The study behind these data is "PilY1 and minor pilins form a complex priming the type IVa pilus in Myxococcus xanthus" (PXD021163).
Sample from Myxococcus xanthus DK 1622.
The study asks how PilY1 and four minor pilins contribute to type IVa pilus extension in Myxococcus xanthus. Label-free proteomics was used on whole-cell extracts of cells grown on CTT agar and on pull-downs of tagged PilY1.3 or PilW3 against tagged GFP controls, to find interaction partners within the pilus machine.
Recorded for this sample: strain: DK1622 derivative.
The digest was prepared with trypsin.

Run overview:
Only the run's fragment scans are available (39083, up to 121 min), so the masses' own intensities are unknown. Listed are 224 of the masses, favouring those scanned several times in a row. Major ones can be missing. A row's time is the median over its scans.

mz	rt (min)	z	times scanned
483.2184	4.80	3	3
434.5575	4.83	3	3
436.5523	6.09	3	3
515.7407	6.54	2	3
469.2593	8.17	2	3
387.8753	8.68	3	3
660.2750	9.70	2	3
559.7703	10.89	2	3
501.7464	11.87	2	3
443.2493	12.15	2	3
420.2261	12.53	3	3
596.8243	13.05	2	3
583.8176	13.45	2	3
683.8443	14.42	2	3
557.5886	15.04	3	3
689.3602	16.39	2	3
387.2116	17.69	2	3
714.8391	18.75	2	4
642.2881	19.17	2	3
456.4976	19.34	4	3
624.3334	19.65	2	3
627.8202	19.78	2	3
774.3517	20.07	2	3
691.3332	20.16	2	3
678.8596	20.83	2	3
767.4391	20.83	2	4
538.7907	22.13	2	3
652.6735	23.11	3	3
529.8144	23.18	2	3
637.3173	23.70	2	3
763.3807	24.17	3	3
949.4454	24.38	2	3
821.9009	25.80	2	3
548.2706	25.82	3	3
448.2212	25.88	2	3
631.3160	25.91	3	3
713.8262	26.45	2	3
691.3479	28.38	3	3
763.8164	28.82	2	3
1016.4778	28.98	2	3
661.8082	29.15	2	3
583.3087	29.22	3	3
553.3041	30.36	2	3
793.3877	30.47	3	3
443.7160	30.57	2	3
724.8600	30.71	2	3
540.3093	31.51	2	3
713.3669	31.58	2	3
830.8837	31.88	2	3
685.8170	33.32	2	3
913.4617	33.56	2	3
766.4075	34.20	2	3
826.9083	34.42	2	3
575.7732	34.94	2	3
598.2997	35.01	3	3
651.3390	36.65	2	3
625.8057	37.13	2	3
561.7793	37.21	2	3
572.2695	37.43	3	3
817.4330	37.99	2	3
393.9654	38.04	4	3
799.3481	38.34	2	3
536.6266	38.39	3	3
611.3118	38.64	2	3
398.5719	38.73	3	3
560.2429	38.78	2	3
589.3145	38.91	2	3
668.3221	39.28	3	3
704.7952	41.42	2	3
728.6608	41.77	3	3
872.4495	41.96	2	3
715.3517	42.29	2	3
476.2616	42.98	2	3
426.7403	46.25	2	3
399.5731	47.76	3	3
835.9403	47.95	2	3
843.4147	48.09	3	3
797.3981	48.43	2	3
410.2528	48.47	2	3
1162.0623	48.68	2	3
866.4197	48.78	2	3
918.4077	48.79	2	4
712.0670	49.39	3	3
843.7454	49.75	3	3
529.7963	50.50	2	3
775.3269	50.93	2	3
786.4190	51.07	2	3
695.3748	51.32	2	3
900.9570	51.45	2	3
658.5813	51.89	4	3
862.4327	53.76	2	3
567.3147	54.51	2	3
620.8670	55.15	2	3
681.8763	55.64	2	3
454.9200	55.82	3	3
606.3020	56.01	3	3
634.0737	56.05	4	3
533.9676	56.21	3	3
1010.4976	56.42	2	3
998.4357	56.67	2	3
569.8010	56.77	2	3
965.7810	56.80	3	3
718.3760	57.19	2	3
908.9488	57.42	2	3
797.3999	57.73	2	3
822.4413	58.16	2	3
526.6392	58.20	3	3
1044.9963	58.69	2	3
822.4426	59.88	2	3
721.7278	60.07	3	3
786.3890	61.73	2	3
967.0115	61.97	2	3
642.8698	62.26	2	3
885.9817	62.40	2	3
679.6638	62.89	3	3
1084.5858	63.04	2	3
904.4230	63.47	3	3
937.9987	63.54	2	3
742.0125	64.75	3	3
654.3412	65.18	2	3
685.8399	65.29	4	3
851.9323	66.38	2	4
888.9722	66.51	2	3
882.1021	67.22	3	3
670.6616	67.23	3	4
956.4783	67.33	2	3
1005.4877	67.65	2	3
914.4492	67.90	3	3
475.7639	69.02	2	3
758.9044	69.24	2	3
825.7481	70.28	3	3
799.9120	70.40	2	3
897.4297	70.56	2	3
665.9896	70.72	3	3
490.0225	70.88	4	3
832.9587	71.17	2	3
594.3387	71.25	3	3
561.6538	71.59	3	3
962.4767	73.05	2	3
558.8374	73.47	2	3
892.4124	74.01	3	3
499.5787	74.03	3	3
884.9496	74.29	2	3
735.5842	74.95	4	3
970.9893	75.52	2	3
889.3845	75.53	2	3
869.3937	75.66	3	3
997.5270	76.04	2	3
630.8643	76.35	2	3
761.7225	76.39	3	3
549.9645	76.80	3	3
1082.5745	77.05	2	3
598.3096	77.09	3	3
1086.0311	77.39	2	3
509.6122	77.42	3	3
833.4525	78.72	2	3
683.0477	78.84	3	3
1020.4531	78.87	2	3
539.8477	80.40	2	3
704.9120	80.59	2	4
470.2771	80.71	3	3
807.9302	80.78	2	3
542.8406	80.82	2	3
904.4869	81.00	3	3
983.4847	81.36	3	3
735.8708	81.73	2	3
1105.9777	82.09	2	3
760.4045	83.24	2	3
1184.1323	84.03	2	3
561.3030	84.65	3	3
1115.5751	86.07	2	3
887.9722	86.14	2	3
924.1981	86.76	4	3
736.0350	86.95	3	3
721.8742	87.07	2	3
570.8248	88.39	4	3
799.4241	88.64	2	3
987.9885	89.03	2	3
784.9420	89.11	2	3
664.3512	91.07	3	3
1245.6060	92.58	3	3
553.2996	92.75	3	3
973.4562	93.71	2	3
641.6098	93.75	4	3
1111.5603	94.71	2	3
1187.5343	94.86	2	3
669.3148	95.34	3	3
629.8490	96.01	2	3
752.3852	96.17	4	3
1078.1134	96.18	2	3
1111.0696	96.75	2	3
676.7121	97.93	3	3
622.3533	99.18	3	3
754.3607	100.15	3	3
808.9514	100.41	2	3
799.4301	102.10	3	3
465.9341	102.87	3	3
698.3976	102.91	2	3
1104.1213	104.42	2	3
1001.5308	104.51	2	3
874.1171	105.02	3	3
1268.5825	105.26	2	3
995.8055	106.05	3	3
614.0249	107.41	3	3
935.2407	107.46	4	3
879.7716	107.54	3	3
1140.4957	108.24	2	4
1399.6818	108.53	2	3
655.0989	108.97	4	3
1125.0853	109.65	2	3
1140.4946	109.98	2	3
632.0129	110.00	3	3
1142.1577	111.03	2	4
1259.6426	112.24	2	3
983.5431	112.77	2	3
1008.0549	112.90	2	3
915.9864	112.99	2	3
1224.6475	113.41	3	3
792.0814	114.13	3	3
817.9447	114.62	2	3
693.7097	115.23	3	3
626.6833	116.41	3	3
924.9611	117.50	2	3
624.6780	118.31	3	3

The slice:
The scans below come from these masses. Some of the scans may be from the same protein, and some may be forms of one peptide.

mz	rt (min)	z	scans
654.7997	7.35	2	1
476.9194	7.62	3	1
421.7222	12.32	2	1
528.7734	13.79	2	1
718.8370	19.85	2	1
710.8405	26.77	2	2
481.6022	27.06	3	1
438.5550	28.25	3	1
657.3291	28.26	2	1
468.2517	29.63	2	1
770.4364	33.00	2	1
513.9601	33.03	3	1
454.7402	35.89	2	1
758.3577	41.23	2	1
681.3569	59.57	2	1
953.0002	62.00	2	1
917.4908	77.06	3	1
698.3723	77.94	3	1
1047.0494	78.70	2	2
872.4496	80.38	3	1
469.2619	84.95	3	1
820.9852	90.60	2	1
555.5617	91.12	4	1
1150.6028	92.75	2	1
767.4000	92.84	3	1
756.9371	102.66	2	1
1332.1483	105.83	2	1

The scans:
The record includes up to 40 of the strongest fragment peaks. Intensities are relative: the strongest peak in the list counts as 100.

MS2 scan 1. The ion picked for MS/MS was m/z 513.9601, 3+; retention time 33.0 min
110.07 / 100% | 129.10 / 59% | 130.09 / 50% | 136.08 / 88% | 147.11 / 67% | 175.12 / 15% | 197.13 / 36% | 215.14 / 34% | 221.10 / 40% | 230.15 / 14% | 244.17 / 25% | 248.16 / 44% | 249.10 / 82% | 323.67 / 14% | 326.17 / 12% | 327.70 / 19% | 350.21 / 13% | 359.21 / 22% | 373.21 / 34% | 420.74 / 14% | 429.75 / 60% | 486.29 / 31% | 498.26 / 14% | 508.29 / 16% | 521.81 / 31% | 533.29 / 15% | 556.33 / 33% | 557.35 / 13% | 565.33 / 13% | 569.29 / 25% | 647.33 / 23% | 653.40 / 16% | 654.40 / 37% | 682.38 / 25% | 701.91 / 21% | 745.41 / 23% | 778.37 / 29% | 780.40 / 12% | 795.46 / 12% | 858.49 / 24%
Candidate: HTRPGPVIIASYTK [0.99]
Annotated peaks:
110.07 → imm H
129.10 → y1-H2O
130.09 → y1-NH3
136.08 → imm Y
147.11 → y1
197.13 → internal-PV
221.10 → b2-H2O
230.15 → y2-H2O
248.16 → y2
323.67 → b6++
373.21 → b7++
420.74 → b8-H2O++
429.75 → b8++
486.29 → b9++
498.26 → y4
521.81 → b10++
556.33 → b11-H2O++
565.33 → b11++
569.29 → y5
682.38 → y6
701.91 → y13++
745.41 → b7
795.46 → y7
858.49 → b8

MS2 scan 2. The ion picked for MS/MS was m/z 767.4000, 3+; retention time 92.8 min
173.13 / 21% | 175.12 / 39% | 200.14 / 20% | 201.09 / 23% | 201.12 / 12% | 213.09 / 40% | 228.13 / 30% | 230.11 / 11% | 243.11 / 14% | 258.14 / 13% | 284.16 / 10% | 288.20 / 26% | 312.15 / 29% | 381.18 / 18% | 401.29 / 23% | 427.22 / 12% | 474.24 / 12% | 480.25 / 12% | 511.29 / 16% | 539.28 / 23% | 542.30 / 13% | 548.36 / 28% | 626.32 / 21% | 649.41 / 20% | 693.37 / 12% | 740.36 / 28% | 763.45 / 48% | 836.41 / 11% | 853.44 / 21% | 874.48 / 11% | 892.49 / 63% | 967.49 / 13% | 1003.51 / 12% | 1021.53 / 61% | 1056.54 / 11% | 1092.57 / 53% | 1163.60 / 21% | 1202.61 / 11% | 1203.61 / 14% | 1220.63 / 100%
Candidate: GGLPDVSVQNIGAAEENTFLLR [0.99]
Annotated peaks:
175.12 → y1
200.14 → a3
201.09 → internal-AE
213.09 → internal-PD
228.13 → b3
243.11 → internal-QN
288.20 → y2
312.15 → internal-PDV
401.29 → y3
511.29 → a6
539.28 → b6
548.36 → y4
626.32 → b7
649.41 → y5
763.45 → y6
853.44 → b9
874.48 → y7-H2O
892.49 → y7
967.49 → b10
1003.51 → y8-H2O
1021.53 → y8
1092.57 → y9
1163.60 → y10
1202.61 → y11-H2O
1203.61 → y11-NH3
1220.63 → y11

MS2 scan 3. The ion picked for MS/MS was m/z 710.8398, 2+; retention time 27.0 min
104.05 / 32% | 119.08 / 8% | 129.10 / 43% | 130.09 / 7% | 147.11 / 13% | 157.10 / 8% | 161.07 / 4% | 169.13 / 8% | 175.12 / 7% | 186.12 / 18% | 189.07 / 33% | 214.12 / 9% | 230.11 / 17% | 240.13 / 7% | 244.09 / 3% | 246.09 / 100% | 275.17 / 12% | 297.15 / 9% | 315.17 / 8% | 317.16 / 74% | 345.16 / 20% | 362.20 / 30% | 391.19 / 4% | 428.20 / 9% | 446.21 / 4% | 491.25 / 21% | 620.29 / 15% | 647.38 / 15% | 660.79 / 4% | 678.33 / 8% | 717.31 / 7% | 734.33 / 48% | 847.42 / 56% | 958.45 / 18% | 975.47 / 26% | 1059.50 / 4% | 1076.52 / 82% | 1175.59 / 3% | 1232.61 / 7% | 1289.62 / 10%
Candidate: MGGVTQLNEESGAK [0.99]
Annotated peaks:
104.05 → imm M
129.10 → y1-H2O
130.09 → y1-NH3
147.11 → y1
157.10 → internal-GV
161.07 → a2
189.07 → b2
214.12 → internal-GGV
230.11 → internal-TQ
244.09 → internal-NE
246.09 → b3
275.17 → y3
315.17 → internal-GGVT
317.16 → a4
345.16 → b4
362.20 → y4
428.20 → b5-H2O
446.21 → b5
491.25 → y5
620.29 → y6
717.31 → y7-NH3
734.33 → y7
847.42 → y8
958.45 → y9-NH3
975.47 → y9
1059.50 → y10-NH3
1076.52 → y10
1175.59 → y11
1232.61 → y12

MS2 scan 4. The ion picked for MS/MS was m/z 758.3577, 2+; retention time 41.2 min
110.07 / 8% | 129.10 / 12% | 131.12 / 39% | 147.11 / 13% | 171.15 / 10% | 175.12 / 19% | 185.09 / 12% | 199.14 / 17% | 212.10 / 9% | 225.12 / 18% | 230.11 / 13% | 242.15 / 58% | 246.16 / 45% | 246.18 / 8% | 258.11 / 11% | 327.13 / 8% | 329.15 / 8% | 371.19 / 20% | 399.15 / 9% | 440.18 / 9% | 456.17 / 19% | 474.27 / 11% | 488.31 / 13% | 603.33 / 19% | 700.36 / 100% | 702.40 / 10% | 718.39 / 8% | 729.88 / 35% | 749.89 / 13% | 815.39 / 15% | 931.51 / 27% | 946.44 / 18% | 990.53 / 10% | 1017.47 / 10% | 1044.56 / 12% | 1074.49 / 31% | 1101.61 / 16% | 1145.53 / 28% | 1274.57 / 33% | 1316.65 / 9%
Candidate: LQEAGAMDPELDAR [0.99]
Annotated peaks:
175.12 → y1
225.12 → b2-NH3
230.11 → internal-QE-CO
242.15 → b2
246.16 → y2
258.11 → internal-QE
329.15 → internal-QEA
371.19 → b3
474.27 → y4
700.36 → y6
815.39 → y7
946.44 → y8
1017.47 → y9
1074.49 → y10
1145.53 → y11
1274.57 → y12

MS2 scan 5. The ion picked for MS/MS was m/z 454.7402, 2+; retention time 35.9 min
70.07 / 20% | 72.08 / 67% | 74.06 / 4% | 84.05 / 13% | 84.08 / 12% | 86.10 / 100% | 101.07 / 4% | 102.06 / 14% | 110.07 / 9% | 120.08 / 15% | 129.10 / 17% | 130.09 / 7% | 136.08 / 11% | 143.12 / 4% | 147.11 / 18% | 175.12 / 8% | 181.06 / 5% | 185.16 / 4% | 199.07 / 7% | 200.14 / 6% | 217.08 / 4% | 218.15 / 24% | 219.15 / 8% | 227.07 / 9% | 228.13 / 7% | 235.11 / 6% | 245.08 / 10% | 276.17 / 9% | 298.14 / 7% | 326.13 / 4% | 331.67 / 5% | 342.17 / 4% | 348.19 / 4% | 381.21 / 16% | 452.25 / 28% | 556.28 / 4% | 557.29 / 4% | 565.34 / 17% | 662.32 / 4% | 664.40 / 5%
Candidate: EDVLAYAK [0.99]
Annotated peaks:
72.08 → imm V
84.05 → imm E-H2O
84.08 → imm K-NH3
86.10 → imm L/I
102.06 → a1
129.10 → y1-H2O
130.09 → y1-NH3
136.08 → imm Y
147.11 → y1
200.14 → y2-H2O
217.08 → a2
218.15 → y2
227.07 → b2-H2O
235.11 → internal-AY
245.08 → b2
326.13 → b3-H2O
348.19 → internal-LAY
381.21 → y3
452.25 → y4
565.34 → y5
664.40 → y6

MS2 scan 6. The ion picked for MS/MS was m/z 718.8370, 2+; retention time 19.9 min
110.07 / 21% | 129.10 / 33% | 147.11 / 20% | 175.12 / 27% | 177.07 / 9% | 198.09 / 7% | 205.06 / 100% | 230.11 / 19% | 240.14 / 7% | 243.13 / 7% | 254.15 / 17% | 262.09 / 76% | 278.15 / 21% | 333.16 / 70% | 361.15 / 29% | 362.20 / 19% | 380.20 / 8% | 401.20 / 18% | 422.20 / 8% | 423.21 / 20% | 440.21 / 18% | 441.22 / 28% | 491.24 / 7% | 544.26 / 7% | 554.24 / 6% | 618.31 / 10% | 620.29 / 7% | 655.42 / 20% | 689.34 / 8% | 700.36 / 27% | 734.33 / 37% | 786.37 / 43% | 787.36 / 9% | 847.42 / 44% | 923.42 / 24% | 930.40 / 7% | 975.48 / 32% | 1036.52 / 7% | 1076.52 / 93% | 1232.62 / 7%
Against scan 3, the neutral mass is about 15.99 Da heavier. The peaks in common include that scan's y4, y5, y6, y7, y8, y9, y10 and y12. Shifted by that mass: that scan's b2 to 205.06, b3 to 262.09, b4 to 361.15.
Candidate: M[Oxidation]GGVTQLNEESGAK [0.99]
Annotated peaks:
129.10 → y1-H2O
147.11 → y1
177.07 → a2
198.09 → b3-CH4SO
205.06 → b2
230.11 → internal-TQ
262.09 → b3
333.16 → a4
361.15 → b4
362.20 → y4
491.24 → y5
620.29 → y6
734.33 → y7
847.42 → y8
975.48 → y9
1076.52 → y10
1232.62 → y12

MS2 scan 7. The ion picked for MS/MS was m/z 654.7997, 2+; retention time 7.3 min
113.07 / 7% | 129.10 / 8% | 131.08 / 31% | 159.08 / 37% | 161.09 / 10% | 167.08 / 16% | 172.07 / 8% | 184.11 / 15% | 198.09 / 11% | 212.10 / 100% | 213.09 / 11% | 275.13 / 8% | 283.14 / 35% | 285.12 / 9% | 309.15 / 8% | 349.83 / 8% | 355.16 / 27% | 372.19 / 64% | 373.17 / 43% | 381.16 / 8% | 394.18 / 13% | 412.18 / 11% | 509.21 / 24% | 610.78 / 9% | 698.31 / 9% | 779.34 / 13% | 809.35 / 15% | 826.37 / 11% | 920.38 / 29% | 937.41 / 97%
Candidate: ASGNVDHQQPNAA [0.90]
Annotated peaks:
131.08 → a2
159.08 → b2
161.09 → y2
172.07 → internal-GN
184.11 → internal-PN-CO
198.09 → b3-H2O
212.10 → internal-PN
275.13 → y3
283.14 → internal-PNA
355.16 → y4-NH3
372.19 → y4
412.18 → b5-NH3
509.21 → internal-DHQQ
809.35 → b8
920.38 → b9-NH3
937.41 → b9

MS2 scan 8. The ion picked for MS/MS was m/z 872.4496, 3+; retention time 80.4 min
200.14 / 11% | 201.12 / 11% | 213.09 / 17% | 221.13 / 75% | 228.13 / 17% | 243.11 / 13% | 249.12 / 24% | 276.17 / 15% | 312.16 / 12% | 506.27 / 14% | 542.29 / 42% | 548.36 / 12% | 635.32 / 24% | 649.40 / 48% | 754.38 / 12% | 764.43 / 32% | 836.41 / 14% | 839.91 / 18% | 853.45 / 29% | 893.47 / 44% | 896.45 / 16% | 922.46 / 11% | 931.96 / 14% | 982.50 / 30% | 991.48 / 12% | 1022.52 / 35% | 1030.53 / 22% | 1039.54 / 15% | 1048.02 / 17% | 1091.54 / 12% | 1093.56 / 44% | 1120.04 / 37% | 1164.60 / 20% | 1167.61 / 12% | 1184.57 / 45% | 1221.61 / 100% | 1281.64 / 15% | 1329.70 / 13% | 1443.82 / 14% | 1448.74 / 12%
Candidate: ADKGGLPDVSVQNIGAAEEN[Deamidated]TFLLR [0.99]
Annotated peaks:
200.14 → internal-VQ-CO
213.09 → internal-PD
221.13 → internal-TF-CO
228.13 → internal-VQ
243.11 → internal-QN
249.12 → internal-TF
312.16 → internal-PDV
542.29 → b6
548.36 → y4
649.40 → y5
754.38 → b8
764.43 → y6
836.41 → b9-NH3
853.45 → b9
893.47 → y7
922.46 → b10-H2O
1022.52 → y8
1039.54 → b11
1093.56 → y9
1164.60 → y10
1167.61 → b12
1221.61 → y11
1281.64 → b13
1448.74 → y13

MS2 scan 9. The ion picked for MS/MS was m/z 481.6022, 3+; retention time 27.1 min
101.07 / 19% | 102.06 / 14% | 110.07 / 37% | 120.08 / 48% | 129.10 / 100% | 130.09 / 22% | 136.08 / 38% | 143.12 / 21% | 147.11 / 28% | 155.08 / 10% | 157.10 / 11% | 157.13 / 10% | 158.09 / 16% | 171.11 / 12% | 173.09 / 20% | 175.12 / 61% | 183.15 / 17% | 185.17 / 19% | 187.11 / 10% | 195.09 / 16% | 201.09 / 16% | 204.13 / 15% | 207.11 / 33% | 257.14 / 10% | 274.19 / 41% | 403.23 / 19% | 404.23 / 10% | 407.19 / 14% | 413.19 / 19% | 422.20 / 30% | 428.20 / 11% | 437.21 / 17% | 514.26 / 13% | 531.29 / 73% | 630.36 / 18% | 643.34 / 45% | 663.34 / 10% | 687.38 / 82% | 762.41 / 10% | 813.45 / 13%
Candidate: KAVESAGIGVQEVR [0.99]
Annotated peaks:
101.07 → imm Q
102.06 → imm E
158.09 → y1-NH3
175.12 → y1
257.14 → y4-H2O++
274.19 → y2
403.23 → y3
514.26 → y4-NH3
531.29 → y4
630.36 → y5
643.34 → b7
687.38 → y6
813.45 → b9

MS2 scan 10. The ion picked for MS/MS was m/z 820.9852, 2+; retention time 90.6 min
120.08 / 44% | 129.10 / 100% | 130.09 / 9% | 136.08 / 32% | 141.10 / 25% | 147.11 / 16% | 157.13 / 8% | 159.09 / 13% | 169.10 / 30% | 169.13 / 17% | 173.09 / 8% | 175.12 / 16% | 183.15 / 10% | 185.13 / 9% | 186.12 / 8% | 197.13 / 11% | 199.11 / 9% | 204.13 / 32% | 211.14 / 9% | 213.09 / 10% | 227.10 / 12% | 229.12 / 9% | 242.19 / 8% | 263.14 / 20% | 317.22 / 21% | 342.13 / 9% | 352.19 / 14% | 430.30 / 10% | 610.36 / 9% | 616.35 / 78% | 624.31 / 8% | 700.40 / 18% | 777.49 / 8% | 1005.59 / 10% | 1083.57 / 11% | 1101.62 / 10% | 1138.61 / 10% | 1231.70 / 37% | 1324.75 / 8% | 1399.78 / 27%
Candidate: KLPAPEDLTFVLIGK [0.99]
Annotated peaks:
120.08 → imm F
129.10 → y1-H2O
130.09 → y1-NH3
141.10 → internal-PA-CO
147.11 → y1
169.10 → internal-PA
183.15 → internal-LP-CO
186.12 → y2-H2O
199.11 → internal-PE-CO
204.13 → y2
211.14 → internal-LP
227.10 → internal-PE
229.12 → internal-DL
242.19 → b2
317.22 → y3
342.13 → internal-PED
430.30 → y4
616.35 → y11++
700.40 → y13++
777.49 → y7
1005.59 → y9
1231.70 → y11
1324.75 → b12
1399.78 → y13

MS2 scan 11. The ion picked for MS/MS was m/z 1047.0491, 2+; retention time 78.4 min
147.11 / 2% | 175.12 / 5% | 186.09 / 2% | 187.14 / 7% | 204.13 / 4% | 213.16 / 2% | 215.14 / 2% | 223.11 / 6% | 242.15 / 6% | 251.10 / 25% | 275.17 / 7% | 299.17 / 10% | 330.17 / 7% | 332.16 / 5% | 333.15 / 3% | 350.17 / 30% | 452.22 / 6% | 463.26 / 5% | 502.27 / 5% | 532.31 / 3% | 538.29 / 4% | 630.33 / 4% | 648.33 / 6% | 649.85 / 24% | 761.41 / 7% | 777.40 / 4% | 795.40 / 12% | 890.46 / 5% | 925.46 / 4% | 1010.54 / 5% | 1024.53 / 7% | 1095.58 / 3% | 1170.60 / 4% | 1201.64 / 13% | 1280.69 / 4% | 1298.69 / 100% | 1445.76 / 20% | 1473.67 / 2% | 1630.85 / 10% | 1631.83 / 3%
Candidate: SYVLGQFPPTLETGTQVAGK [0.99]
Annotated peaks:
147.11 → y1
186.09 → internal-GQ
187.14 → internal-TL-CO
204.13 → y2
213.16 → internal-VL
215.14 → internal-TL
223.11 → a2
251.10 → b2
275.17 → y3
299.17 → internal-LGQ
332.16 → b3-H2O
333.15 → internal-GQF
350.17 → b3
463.26 → b4
538.29 → internal-PPTLE
630.33 → b6-H2O
648.33 → b6
649.85 → y13++
761.41 → y8
777.40 → b7-H2O
795.40 → b7
890.46 → y9
1201.64 → y12
1280.69 → y13-H2O
1298.69 → y13
1445.76 → y14
1630.85 → y16

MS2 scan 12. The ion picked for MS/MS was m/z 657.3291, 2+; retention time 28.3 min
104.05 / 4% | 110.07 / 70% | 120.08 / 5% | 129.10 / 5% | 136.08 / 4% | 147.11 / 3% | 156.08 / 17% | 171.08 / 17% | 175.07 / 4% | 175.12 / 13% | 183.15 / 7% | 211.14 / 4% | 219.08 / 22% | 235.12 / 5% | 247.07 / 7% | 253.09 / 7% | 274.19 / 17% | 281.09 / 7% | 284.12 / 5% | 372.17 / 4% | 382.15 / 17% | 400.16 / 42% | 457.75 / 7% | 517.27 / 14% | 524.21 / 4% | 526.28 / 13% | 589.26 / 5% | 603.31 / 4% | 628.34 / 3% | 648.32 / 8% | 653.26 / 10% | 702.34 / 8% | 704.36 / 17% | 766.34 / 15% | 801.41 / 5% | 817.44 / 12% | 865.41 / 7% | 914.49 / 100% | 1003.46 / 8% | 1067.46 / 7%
Candidate: FDHPITAEEVR [0.99]
Annotated peaks:
110.07 → imm H
120.08 → imm F
175.12 → y1
183.15 → internal-PI-CO
211.14 → internal-PI
235.12 → internal-HP
253.09 → internal-DH
274.19 → y2
372.17 → a3
382.15 → b3-H2O
400.16 → b3
457.75 → y8++
517.27 → y9-H2O++
526.28 → y9++
603.31 → y5
648.32 → precursor-H2O++
704.36 → y6
817.44 → y7
914.49 → y8

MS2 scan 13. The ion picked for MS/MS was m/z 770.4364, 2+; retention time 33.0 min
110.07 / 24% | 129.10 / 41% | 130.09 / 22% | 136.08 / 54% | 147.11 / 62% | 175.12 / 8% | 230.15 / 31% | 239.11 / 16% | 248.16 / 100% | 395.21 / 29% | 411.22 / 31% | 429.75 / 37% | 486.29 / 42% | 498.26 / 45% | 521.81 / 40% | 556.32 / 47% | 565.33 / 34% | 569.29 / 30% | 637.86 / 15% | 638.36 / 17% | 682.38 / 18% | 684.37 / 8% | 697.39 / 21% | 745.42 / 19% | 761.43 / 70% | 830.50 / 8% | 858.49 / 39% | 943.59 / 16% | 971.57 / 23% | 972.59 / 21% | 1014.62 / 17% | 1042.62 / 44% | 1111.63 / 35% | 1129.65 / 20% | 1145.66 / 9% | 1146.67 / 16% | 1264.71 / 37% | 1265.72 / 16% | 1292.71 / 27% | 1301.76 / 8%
Same neutral mass as scan 1, in a different charge state and at about the same time. The peaks in common include that scan's b9++, b10++, b11++, y1, y2, y4, y5 and y6.
Candidate: HTRPGPVIIASYTK [0.99]
Annotated peaks:
110.07 → imm H
129.10 → y1-H2O
130.09 → y1-NH3
136.08 → imm Y
147.11 → y1
230.15 → y2-H2O
239.11 → b2
248.16 → y2
395.21 → b3
411.22 → y3
429.75 → b8++
486.29 → b9++
498.26 → y4
521.81 → b10++
556.32 → b11-H2O++
565.33 → b11++
569.29 → y5
637.86 → b12-H2O++
638.36 → b12-H2O++ iso1
682.38 → y6
697.39 → b13++
745.42 → b7
761.43 → precursor-H2O++
830.50 → a8
858.49 → b8
943.59 → a9
971.57 → b9
1014.62 → a10
1042.62 → b10
1111.63 → b11-H2O
1129.65 → b11
1145.66 → y11
1292.71 → b12
1301.76 → y12

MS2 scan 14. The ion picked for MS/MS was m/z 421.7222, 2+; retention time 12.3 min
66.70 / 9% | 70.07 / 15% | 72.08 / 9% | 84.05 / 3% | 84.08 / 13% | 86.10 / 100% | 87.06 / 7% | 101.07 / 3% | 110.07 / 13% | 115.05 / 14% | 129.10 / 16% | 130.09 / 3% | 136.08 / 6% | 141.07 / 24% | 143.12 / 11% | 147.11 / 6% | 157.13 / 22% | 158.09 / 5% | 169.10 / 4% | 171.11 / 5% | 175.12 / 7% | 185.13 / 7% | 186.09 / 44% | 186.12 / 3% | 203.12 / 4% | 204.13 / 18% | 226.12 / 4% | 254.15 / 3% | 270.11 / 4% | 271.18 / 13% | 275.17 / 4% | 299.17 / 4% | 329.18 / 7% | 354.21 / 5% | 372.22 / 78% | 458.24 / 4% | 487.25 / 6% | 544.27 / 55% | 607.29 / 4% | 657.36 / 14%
Candidate: GGALGDPAGK [0.99]
Annotated peaks:
70.07 → imm P
84.08 → imm K-NH3
86.10 → imm L/I
87.06 → a2
115.05 → b2
129.10 → y1-H2O
130.09 → y1-NH3
143.12 → internal-LG-CO
147.11 → y1
157.13 → internal-AL-CO
158.09 → a3
169.10 → internal-PA
171.11 → internal-LG
185.13 → internal-AL
186.09 → b3
186.12 → y2-H2O
204.13 → y2
226.12 → internal-PAG
270.11 → internal-GDP
271.18 → a4
275.17 → y3
299.17 → b4
329.18 → y7++
354.21 → y4-H2O
372.22 → y4
487.25 → y5
544.27 → y6
657.36 → y7

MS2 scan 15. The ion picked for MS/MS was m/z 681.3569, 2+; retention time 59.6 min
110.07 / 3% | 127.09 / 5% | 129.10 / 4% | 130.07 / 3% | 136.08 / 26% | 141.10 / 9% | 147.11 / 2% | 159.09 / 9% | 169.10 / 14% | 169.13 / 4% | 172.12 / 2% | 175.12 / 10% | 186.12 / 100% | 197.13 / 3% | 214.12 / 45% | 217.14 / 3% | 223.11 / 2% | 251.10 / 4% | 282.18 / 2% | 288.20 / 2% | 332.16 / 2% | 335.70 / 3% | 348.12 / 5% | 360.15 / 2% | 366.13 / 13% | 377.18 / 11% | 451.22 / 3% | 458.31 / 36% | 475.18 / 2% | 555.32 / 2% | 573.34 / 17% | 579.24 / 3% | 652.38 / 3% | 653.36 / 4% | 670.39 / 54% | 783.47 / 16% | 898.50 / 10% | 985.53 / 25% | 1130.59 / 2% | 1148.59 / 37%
Candidate: NVYSDLPN[Deamidated]GIIR [0.99]
Annotated peaks:
136.08 → imm Y
175.12 → y1
186.12 → a2
214.12 → b2
223.11 → internal-YS-CO
251.10 → internal-YS
288.20 → y2
335.70 → y6++
348.12 → internal-YSD-H2O
360.15 → b3-NH3
366.13 → internal-YSD
377.18 → b3
458.31 → y4
573.34 → y5
579.24 → b5
653.36 → y6-NH3
670.39 → y6
783.47 → y7
898.50 → y8
985.53 → y9
1148.59 → y10

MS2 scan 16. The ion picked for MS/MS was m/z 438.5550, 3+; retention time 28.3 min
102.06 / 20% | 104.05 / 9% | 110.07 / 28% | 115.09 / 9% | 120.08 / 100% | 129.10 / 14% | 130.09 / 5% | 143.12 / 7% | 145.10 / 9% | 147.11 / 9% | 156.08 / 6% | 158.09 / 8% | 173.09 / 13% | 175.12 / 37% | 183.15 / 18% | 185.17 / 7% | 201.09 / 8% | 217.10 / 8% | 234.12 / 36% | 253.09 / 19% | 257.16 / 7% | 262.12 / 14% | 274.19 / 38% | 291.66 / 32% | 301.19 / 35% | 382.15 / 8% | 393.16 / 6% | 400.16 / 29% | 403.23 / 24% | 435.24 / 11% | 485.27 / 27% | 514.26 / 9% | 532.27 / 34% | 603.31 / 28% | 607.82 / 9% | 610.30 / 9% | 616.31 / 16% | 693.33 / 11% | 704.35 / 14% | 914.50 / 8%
The same neutral mass as scan 12, in a different charge state and at about the same time. The peaks in common include that scan's b3, y1, y2, y5, y6 and y8.
Candidate: FDHPITAEEVR [0.99]
Annotated peaks:
102.06 → imm E
110.07 → imm H
120.08 → imm F
145.10 → internal-TA-CO
158.09 → y1-NH3
173.09 → internal-TA
175.12 → y1
201.09 → internal-AE
253.09 → internal-DH
257.16 → y2-NH3
274.19 → y2
382.15 → b3-H2O
400.16 → b3
403.23 → y3
514.26 → y4-H2O
532.27 → y4
603.31 → y5
610.30 → b5
693.33 → b6-H2O
704.35 → y6
914.50 → y8
Probable second peptide in the scan: NFMPSPGK/2 at m/z 439.22, with y1 147.11, b2 262.12, y3 301.19, b3 393.16, y5 485.27, y6 616.31

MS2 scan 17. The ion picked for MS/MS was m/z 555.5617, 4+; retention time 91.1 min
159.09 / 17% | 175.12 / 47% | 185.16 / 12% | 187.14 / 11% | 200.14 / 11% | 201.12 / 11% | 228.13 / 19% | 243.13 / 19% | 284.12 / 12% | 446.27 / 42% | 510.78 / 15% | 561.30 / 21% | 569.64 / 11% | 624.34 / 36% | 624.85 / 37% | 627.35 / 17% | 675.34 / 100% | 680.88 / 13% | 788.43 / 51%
Candidate: YKGKPFAEVINIAINDTLGR [0.90]
Annotated peaks:
175.12 → y1
200.14 → internal-IN-CO
228.13 → internal-IN
446.27 → y4
510.78 → b9++
561.30 → y5
624.34 → b11++
624.85 → b11++ iso1
675.34 → y6
680.88 → b12++
788.43 → y7

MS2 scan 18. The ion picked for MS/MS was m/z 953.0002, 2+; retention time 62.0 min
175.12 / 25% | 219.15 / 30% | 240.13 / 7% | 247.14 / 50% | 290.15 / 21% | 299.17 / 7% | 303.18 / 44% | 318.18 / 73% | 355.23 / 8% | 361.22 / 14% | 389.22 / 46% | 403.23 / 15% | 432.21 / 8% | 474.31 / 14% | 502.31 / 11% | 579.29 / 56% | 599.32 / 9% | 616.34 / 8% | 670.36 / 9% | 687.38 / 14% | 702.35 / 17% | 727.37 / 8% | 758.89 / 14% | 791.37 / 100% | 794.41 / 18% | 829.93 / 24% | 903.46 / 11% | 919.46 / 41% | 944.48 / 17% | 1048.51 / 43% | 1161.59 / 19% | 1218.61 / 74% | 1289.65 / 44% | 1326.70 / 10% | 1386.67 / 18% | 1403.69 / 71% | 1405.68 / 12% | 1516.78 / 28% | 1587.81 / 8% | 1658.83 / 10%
Candidate: VFAALNAGLEKPDFEQR [0.99]
Annotated peaks:
175.12 → y1
219.15 → a2
247.14 → b2
290.15 → internal-FAA
299.17 → internal-ALN
303.18 → y2
318.18 → b3
361.22 → a4
389.22 → b4
403.23 → internal-FAAL
432.21 → y3
474.31 → a5
502.31 → b5
579.29 → y4
599.32 → b6-NH3
616.34 → b6
670.36 → b7-NH3
687.38 → b7
702.35 → y12++
727.37 → b8-NH3
758.89 → y13++
791.37 → y6
794.41 → y14++
829.93 → y15++
903.46 → y16++
919.46 → y7
944.48 → precursor-NH3++
1048.51 → y8
1161.59 → y9
1218.61 → y10
1289.65 → y11
1326.70 → b13
1386.67 → y12-NH3
1403.69 → y12
1516.78 → y13
1587.81 → y14
1658.83 → y15

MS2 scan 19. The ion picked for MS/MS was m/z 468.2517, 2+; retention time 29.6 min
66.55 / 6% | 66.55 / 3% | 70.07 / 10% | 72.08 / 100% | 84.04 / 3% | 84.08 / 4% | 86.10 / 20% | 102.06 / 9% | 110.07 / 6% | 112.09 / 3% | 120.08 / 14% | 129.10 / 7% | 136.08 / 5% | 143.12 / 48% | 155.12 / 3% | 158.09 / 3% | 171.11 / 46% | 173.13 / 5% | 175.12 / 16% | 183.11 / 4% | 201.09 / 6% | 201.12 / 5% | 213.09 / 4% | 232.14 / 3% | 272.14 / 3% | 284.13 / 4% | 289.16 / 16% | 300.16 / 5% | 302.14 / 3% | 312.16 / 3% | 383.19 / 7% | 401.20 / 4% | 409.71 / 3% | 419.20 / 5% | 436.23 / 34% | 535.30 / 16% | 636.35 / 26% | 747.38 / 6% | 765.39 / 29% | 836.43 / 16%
Candidate: VAETVFGGR [0.99]
Annotated peaks:
72.08 → imm V
84.04 → imm E-H2O
102.06 → imm E
112.09 → imm R-NH3
120.08 → imm F
143.12 → a2
158.09 → y1-NH3
171.11 → b2
173.13 → internal-TV-CO
175.12 → y1
183.11 → internal-TV-H2O
201.09 → internal-AE
201.12 → internal-TV
232.14 → y2
272.14 → y3-NH3
284.13 → internal-AET-H2O
289.16 → y3
300.16 → b3
302.14 → internal-AET
401.20 → b4
409.71 → y8-H2O++
419.20 → y4-NH3
436.23 → y4
535.30 → y5
636.35 → y6
747.38 → y7-H2O
765.39 → y7
836.43 → y8

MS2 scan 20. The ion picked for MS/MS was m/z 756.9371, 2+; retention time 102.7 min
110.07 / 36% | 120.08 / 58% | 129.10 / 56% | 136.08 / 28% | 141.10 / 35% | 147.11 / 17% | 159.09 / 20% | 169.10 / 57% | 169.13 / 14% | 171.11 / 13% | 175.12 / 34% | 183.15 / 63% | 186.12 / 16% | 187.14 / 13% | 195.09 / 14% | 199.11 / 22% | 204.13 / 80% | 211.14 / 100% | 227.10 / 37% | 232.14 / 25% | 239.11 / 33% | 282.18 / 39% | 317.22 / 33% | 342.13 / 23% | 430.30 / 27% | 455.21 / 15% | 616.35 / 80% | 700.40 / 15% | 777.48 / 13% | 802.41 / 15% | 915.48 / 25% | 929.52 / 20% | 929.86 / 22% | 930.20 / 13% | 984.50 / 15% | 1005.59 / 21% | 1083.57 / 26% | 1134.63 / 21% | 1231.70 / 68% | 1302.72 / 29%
Compared with scan 10, the neutral mass is about 128.10 Da lighter. Recurring here: that scan's y2, y3, y4, y7, y9, y11, y11++ and y13++.
Candidate: LPAPEDLTFVLIGK [0.99]
Annotated peaks:
120.08 → imm F
129.10 → y1-H2O
141.10 → internal-PA-CO
147.11 → y1
169.10 → internal-PA
171.11 → internal-IG
183.15 → a2
186.12 → y2-H2O
199.11 → internal-PE-CO
204.13 → y2
211.14 → b2
227.10 → internal-PE
282.18 → b3
317.22 → y3
342.13 → internal-PED
430.30 → y4
455.21 → internal-PEDL
616.35 → y11++
700.40 → y13++
777.48 → y7
984.50 → b9
1005.59 → y9
1083.57 → b10
1134.63 → y10
1231.70 → y11
1302.72 → y12

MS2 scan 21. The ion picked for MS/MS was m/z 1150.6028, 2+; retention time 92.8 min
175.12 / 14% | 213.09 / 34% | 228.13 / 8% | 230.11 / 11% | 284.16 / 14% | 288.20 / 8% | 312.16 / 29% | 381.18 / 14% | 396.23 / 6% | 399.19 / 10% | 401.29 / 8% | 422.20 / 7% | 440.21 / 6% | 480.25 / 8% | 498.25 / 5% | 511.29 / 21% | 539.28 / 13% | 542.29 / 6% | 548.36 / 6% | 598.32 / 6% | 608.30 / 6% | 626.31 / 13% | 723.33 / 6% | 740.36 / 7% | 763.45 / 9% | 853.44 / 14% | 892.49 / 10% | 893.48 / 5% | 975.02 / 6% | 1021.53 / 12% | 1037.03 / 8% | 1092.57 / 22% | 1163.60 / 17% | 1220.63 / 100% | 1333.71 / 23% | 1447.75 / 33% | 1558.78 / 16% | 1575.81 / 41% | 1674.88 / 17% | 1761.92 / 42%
Same neutral mass as scan 2, in a different charge state and at about the same time. Shared peaks include that scan's y3, y4, y6, y7, y8, y9, y10 and y11.
Candidate: GGLPDVSVQNIGAAEENTFLLR [0.99]
Annotated peaks:
175.12 → y1
213.09 → internal-PD
228.13 → b3
288.20 → y2
312.16 → internal-PDV
399.19 → internal-PDVS
401.29 → y3
422.20 → b5-H2O
440.21 → b5
498.25 → internal-PDVSV
511.29 → a6
539.28 → b6
548.36 → y4
598.32 → a7
608.30 → b7-H2O
626.31 → b7
763.45 → y6
853.44 → b9
892.49 → y7
1021.53 → y8
1037.03 → y19++
1092.57 → y9
1163.60 → y10
1220.63 → y11
1333.71 → y12
1447.75 → y13
1558.78 → y14-NH3
1575.81 → y14
1674.88 → y15
1761.92 → y16

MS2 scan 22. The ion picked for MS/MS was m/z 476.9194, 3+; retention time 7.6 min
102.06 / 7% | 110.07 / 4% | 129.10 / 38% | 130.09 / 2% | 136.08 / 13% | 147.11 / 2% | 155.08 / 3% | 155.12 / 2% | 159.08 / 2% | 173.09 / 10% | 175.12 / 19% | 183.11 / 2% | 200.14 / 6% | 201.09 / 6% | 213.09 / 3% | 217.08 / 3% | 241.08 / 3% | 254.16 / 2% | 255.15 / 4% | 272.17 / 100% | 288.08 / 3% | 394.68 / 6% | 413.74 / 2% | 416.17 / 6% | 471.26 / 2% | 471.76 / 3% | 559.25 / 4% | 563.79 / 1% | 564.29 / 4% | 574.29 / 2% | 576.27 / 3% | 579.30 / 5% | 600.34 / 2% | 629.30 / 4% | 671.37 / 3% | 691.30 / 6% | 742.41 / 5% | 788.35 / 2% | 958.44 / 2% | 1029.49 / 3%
Candidate: KASEIAAAKDGDPR [0.99]
Annotated peaks:
102.06 → imm E
159.08 → internal-AS
175.12 → y1
183.11 → b2-NH3
200.14 → b2
213.09 → internal-DP
217.08 → internal-SE
254.16 → y2-H2O
255.15 → y2-NH3
272.17 → y2
288.08 → internal-DGD
416.17 → internal-KDGD
559.25 → y5
579.30 → b12++
600.34 → b6
671.37 → b7
742.41 → b8

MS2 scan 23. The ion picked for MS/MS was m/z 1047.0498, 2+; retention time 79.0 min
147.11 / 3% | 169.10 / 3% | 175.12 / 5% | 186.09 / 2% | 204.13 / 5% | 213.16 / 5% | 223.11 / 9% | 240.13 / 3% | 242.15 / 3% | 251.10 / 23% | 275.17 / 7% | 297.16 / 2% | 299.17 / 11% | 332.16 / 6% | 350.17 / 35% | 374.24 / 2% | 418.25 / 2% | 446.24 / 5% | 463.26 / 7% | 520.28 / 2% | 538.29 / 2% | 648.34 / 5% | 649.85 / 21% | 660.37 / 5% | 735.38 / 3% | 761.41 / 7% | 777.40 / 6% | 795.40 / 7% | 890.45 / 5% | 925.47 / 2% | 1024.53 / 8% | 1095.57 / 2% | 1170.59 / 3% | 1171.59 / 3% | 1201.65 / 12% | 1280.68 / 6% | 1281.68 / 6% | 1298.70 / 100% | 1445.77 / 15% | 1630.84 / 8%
Same precursor as scan 11. The peaks in common include scan 11's y3, y8, y9, y12, y13, y13++, y14 and y16.
Candidate: SYVLGQFPPTLETGTQVAGK [0.99]
Annotated peaks:
147.11 → y1
186.09 → internal-GQ
204.13 → y2
213.16 → internal-VL
223.11 → a2
251.10 → b2
275.17 → y3
299.17 → internal-LGQ
332.16 → b3-H2O
350.17 → b3
374.24 → y4
446.24 → internal-LGQF
463.26 → b4
520.28 → b5
538.29 → internal-PPTLE
648.34 → b6
649.85 → y13++
660.37 → y7
761.41 → y8
777.40 → b7-H2O
795.40 → b7
890.45 → y9
1201.65 → y12
1280.68 → y13-H2O
1281.68 → y13-NH3
1298.70 → y13
1445.77 → y14
1630.84 → y16

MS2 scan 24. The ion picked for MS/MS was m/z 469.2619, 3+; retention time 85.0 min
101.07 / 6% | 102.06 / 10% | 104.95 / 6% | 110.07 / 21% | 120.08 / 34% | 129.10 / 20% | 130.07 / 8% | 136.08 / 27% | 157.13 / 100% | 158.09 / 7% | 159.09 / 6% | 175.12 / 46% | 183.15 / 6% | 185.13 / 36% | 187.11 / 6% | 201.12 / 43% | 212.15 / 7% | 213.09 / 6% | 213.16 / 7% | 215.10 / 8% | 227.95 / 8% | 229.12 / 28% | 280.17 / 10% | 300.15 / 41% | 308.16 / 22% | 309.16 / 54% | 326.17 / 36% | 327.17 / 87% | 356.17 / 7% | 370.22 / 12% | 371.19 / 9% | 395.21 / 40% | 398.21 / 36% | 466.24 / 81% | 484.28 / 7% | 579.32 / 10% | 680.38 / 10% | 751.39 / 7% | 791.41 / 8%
Candidate: AIDLALETLAGYR [0.99]
Annotated peaks:
102.06 → imm E
136.08 → imm Y
157.13 → a2
158.09 → y1-NH3
175.12 → y1
185.13 → b2
201.12 → internal-ID-CO
229.12 → internal-ID
300.15 → b3
395.21 → y3
466.24 → y4
484.28 → b5
579.32 → y5
680.38 → y6
791.41 → y7-H2O

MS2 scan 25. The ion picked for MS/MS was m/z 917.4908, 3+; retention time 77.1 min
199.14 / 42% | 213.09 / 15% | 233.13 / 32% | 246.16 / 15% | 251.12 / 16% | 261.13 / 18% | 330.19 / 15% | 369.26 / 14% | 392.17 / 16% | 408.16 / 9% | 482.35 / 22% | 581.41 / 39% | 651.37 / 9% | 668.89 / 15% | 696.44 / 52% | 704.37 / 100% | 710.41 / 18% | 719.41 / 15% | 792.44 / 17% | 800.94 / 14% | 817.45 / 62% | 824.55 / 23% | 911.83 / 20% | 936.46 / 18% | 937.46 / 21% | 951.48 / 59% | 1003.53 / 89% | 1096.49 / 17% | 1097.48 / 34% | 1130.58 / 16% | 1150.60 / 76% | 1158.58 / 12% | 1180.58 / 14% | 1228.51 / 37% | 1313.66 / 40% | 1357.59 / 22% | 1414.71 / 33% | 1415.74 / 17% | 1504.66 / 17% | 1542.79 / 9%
Candidate: RVLLVDKPDATQTYFWIGNTGISR [0.99]
Annotated peaks:
213.09 → internal-PD
369.26 → b3
482.35 → b4
581.41 → b5
668.89 → b12++
696.44 → b6
704.37 → y7
710.41 → b13-H2O++
719.41 → b13++
800.94 → b14++
817.45 → y8
824.55 → b7
911.83 → precursor-NH3+++
1003.53 → y9
1150.60 → y10
1313.66 → y11
1414.71 → y12

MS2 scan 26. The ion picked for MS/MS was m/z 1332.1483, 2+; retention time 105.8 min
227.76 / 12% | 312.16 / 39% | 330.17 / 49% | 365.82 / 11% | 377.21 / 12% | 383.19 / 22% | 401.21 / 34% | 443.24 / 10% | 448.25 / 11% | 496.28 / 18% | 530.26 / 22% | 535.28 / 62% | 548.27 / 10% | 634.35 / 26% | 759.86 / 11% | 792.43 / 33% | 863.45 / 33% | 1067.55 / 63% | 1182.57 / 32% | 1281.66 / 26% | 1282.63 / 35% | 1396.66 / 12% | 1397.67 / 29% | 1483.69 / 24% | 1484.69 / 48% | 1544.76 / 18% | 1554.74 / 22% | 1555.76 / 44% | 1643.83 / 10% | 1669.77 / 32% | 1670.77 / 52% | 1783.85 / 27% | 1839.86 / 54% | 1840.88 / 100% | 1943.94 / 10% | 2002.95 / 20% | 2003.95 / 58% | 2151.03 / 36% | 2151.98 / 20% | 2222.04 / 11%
Candidate: LSELAFYGLDASDVDGFASAVSATTR [0.99]
Annotated peaks:
312.16 → b3-H2O
330.17 → b3
377.21 → y3
401.21 → internal-SELA
443.24 → b4
448.25 → y4
496.28 → b5-H2O
535.28 → y5
634.35 → y6
792.43 → y8
863.45 → y9
1067.55 → y11
1182.57 → y12
1281.66 → y13
1396.66 → y14
1483.69 → y15
1554.74 → y16
1669.77 → y17
1670.77 → y17 iso1
1839.86 → y19
2002.95 → y20

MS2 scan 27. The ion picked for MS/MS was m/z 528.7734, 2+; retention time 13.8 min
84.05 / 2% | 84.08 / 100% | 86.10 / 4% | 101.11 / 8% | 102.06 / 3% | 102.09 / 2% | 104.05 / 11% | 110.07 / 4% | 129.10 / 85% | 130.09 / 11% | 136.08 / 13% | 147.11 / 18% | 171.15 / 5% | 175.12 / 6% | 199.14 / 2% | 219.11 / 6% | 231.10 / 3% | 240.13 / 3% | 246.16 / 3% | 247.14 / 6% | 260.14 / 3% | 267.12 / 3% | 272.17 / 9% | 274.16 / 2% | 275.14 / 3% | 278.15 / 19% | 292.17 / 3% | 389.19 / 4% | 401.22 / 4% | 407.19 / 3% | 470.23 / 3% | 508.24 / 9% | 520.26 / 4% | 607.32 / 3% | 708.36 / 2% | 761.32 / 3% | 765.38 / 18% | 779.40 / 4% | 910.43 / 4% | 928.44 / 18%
Candidate: KYGTVTEMK [0.99]
Annotated peaks:
84.05 → imm E-H2O
84.08 → imm K-NH3
101.11 → a1
102.06 → imm E
104.05 → imm M
129.10 → y1-H2O
130.09 → y1-NH3
136.08 → imm Y
147.11 → y1
260.14 → y2-H2O
274.16 → b2-H2O
275.14 → b2-NH3
278.15 → y2
292.17 → b2
389.19 → y3-H2O
407.19 → y3
508.24 → y4
520.26 → precursor-NH3++
607.32 → y5
708.36 → y6
765.38 → y7
779.40 → b7
910.43 → b8
928.44 → y8

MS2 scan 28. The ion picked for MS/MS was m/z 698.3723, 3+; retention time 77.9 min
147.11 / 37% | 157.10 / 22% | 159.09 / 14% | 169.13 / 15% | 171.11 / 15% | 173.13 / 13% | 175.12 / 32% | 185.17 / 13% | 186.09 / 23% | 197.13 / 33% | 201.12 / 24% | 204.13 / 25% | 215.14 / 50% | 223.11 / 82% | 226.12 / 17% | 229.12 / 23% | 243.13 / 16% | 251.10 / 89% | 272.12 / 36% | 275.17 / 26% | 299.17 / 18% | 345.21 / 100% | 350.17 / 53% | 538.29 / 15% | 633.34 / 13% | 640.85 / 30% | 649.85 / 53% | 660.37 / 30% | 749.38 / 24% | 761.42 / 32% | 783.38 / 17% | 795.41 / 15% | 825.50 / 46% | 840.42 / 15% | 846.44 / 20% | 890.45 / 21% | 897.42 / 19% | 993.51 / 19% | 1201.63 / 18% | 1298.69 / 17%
Same neutral mass as scan 23, in a different charge state. Shared peaks include that scan's y2, y3, y7, y8, y9, y12, y13 and y13++.
Candidate: SYVLGQFPPTLETGTQVAGK [0.99]
Annotated peaks:
147.11 → y1
171.11 → internal-LG
186.09 → internal-GQ
197.13 → internal-TL-H2O
204.13 → y2
215.14 → internal-TL
223.11 → a2
243.13 → internal-LE
251.10 → b2
275.17 → y3
299.17 → internal-LGQ
350.17 → b3
538.29 → internal-PPTLE
640.85 → y13-H2O++
649.85 → y13++
660.37 → y7
761.42 → y8
795.41 → b7
890.45 → y9
1201.63 → y12
1298.69 → y13

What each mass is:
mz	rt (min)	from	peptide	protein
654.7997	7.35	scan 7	ASGNVDHQQPNAA	secF
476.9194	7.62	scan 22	KASEIAAAKDGDPR	Peptidase, M16 (Pitrilysin) family (Q1DE68)
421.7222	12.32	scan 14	GGALGDPAGK	Peptidase, M16 (Pitrilysin) family (Q1DE68)
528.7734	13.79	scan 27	KYGTVTEMK	Peptidase, M16 (Pitrilysin) family (Q1DE68)
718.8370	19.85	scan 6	M[Oxidation]GGVTQLNEESGAK	secF
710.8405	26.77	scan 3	MGGVTQLNEESGAK	secF
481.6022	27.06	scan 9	KAVESAGIGVQEVR	secF
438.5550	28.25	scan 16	FDHPITAEEVR	secF
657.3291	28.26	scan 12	FDHPITAEEVR	secF
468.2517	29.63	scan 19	VAETVFGGR	Peptidase, M16 (Pitrilysin) family (Q1DE68)
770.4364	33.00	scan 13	HTRPGPVIIASYTK	Peptidase, M16 (Pitrilysin) family (Q1DE68)
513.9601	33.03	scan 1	HTRPGPVIIASYTK	Peptidase, M16 (Pitrilysin) family (Q1DE68)
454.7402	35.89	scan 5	EDVLAYAK	Peptidase, M16 (Pitrilysin) family (Q1DE68)
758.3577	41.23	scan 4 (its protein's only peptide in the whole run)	LQEAGAMDPELDAR	Transcriptional regulator, TetR family (Q1DEJ0) (rests on one peptide)
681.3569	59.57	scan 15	NVYSDLPN[Deamidated]GIIR	secF
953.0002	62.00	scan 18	VFAALNAGLEKPDFEQR	secF
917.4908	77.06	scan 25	RVLLVDKPDATQTYFWIGNTGISR	Peptidase, M16 (Pitrilysin) family (Q1DE68)
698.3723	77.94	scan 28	SYVLGQFPPTLETGTQVAGK	Peptidase, M16 (Pitrilysin) family (Q1DE68)
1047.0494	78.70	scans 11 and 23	SYVLGQFPPTLETGTQVAGK	Peptidase, M16 (Pitrilysin) family (Q1DE68)
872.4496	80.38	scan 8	ADKGGLPDVSVQNIGAAEEN[Deamidated]TFLLR	secF
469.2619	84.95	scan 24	AIDLALETLAGYR	Peptidase, M16 (Pitrilysin) family (Q1DE68)
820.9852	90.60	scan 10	KLPAPEDLTFVLIGK	Peptidase, M16 (Pitrilysin) family (Q1DE68)
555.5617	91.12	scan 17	YKGKPFAEVINIAINDTLGR	secF
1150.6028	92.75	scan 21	GGLPDVSVQNIGAAEENTFLLR	secF
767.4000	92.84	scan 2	GGLPDVSVQNIGAAEENTFLLR	secF
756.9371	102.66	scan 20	LPAPEDLTFVLIGK	Peptidase, M16 (Pitrilysin) family (Q1DE68)
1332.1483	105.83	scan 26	LSELAFYGLDASDVDGFASAVSATTR	Peptidase, M16 (Pitrilysin) family (Q1DE68)

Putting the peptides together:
- Scans 1, 5, 10, 11, 13, 14, 19, 20, 22, 23, 24, 25, 26, 27 and 28: 12 peptides of Peptidase, M16 (Pitrilysin) family (MXAN_0792, Q1DE68). These scans cover residues 77-86, 168-181, 215-222, 274-297, 307-315, 341-354, 361-373, 387-432, 442-456 and 466-474 of its 486 residues.
- Scans 2, 3, 6, 7, 8, 9, 12, 15, 16, 17, 18 and 21: 9 peptides of Protein-export membrane protein SecF (secF, Q1D3B7). These scans cover residues 55-65, 68-106, 119-130, 144-157, 181-197, 296-315 and 380-392 of its 392 residues.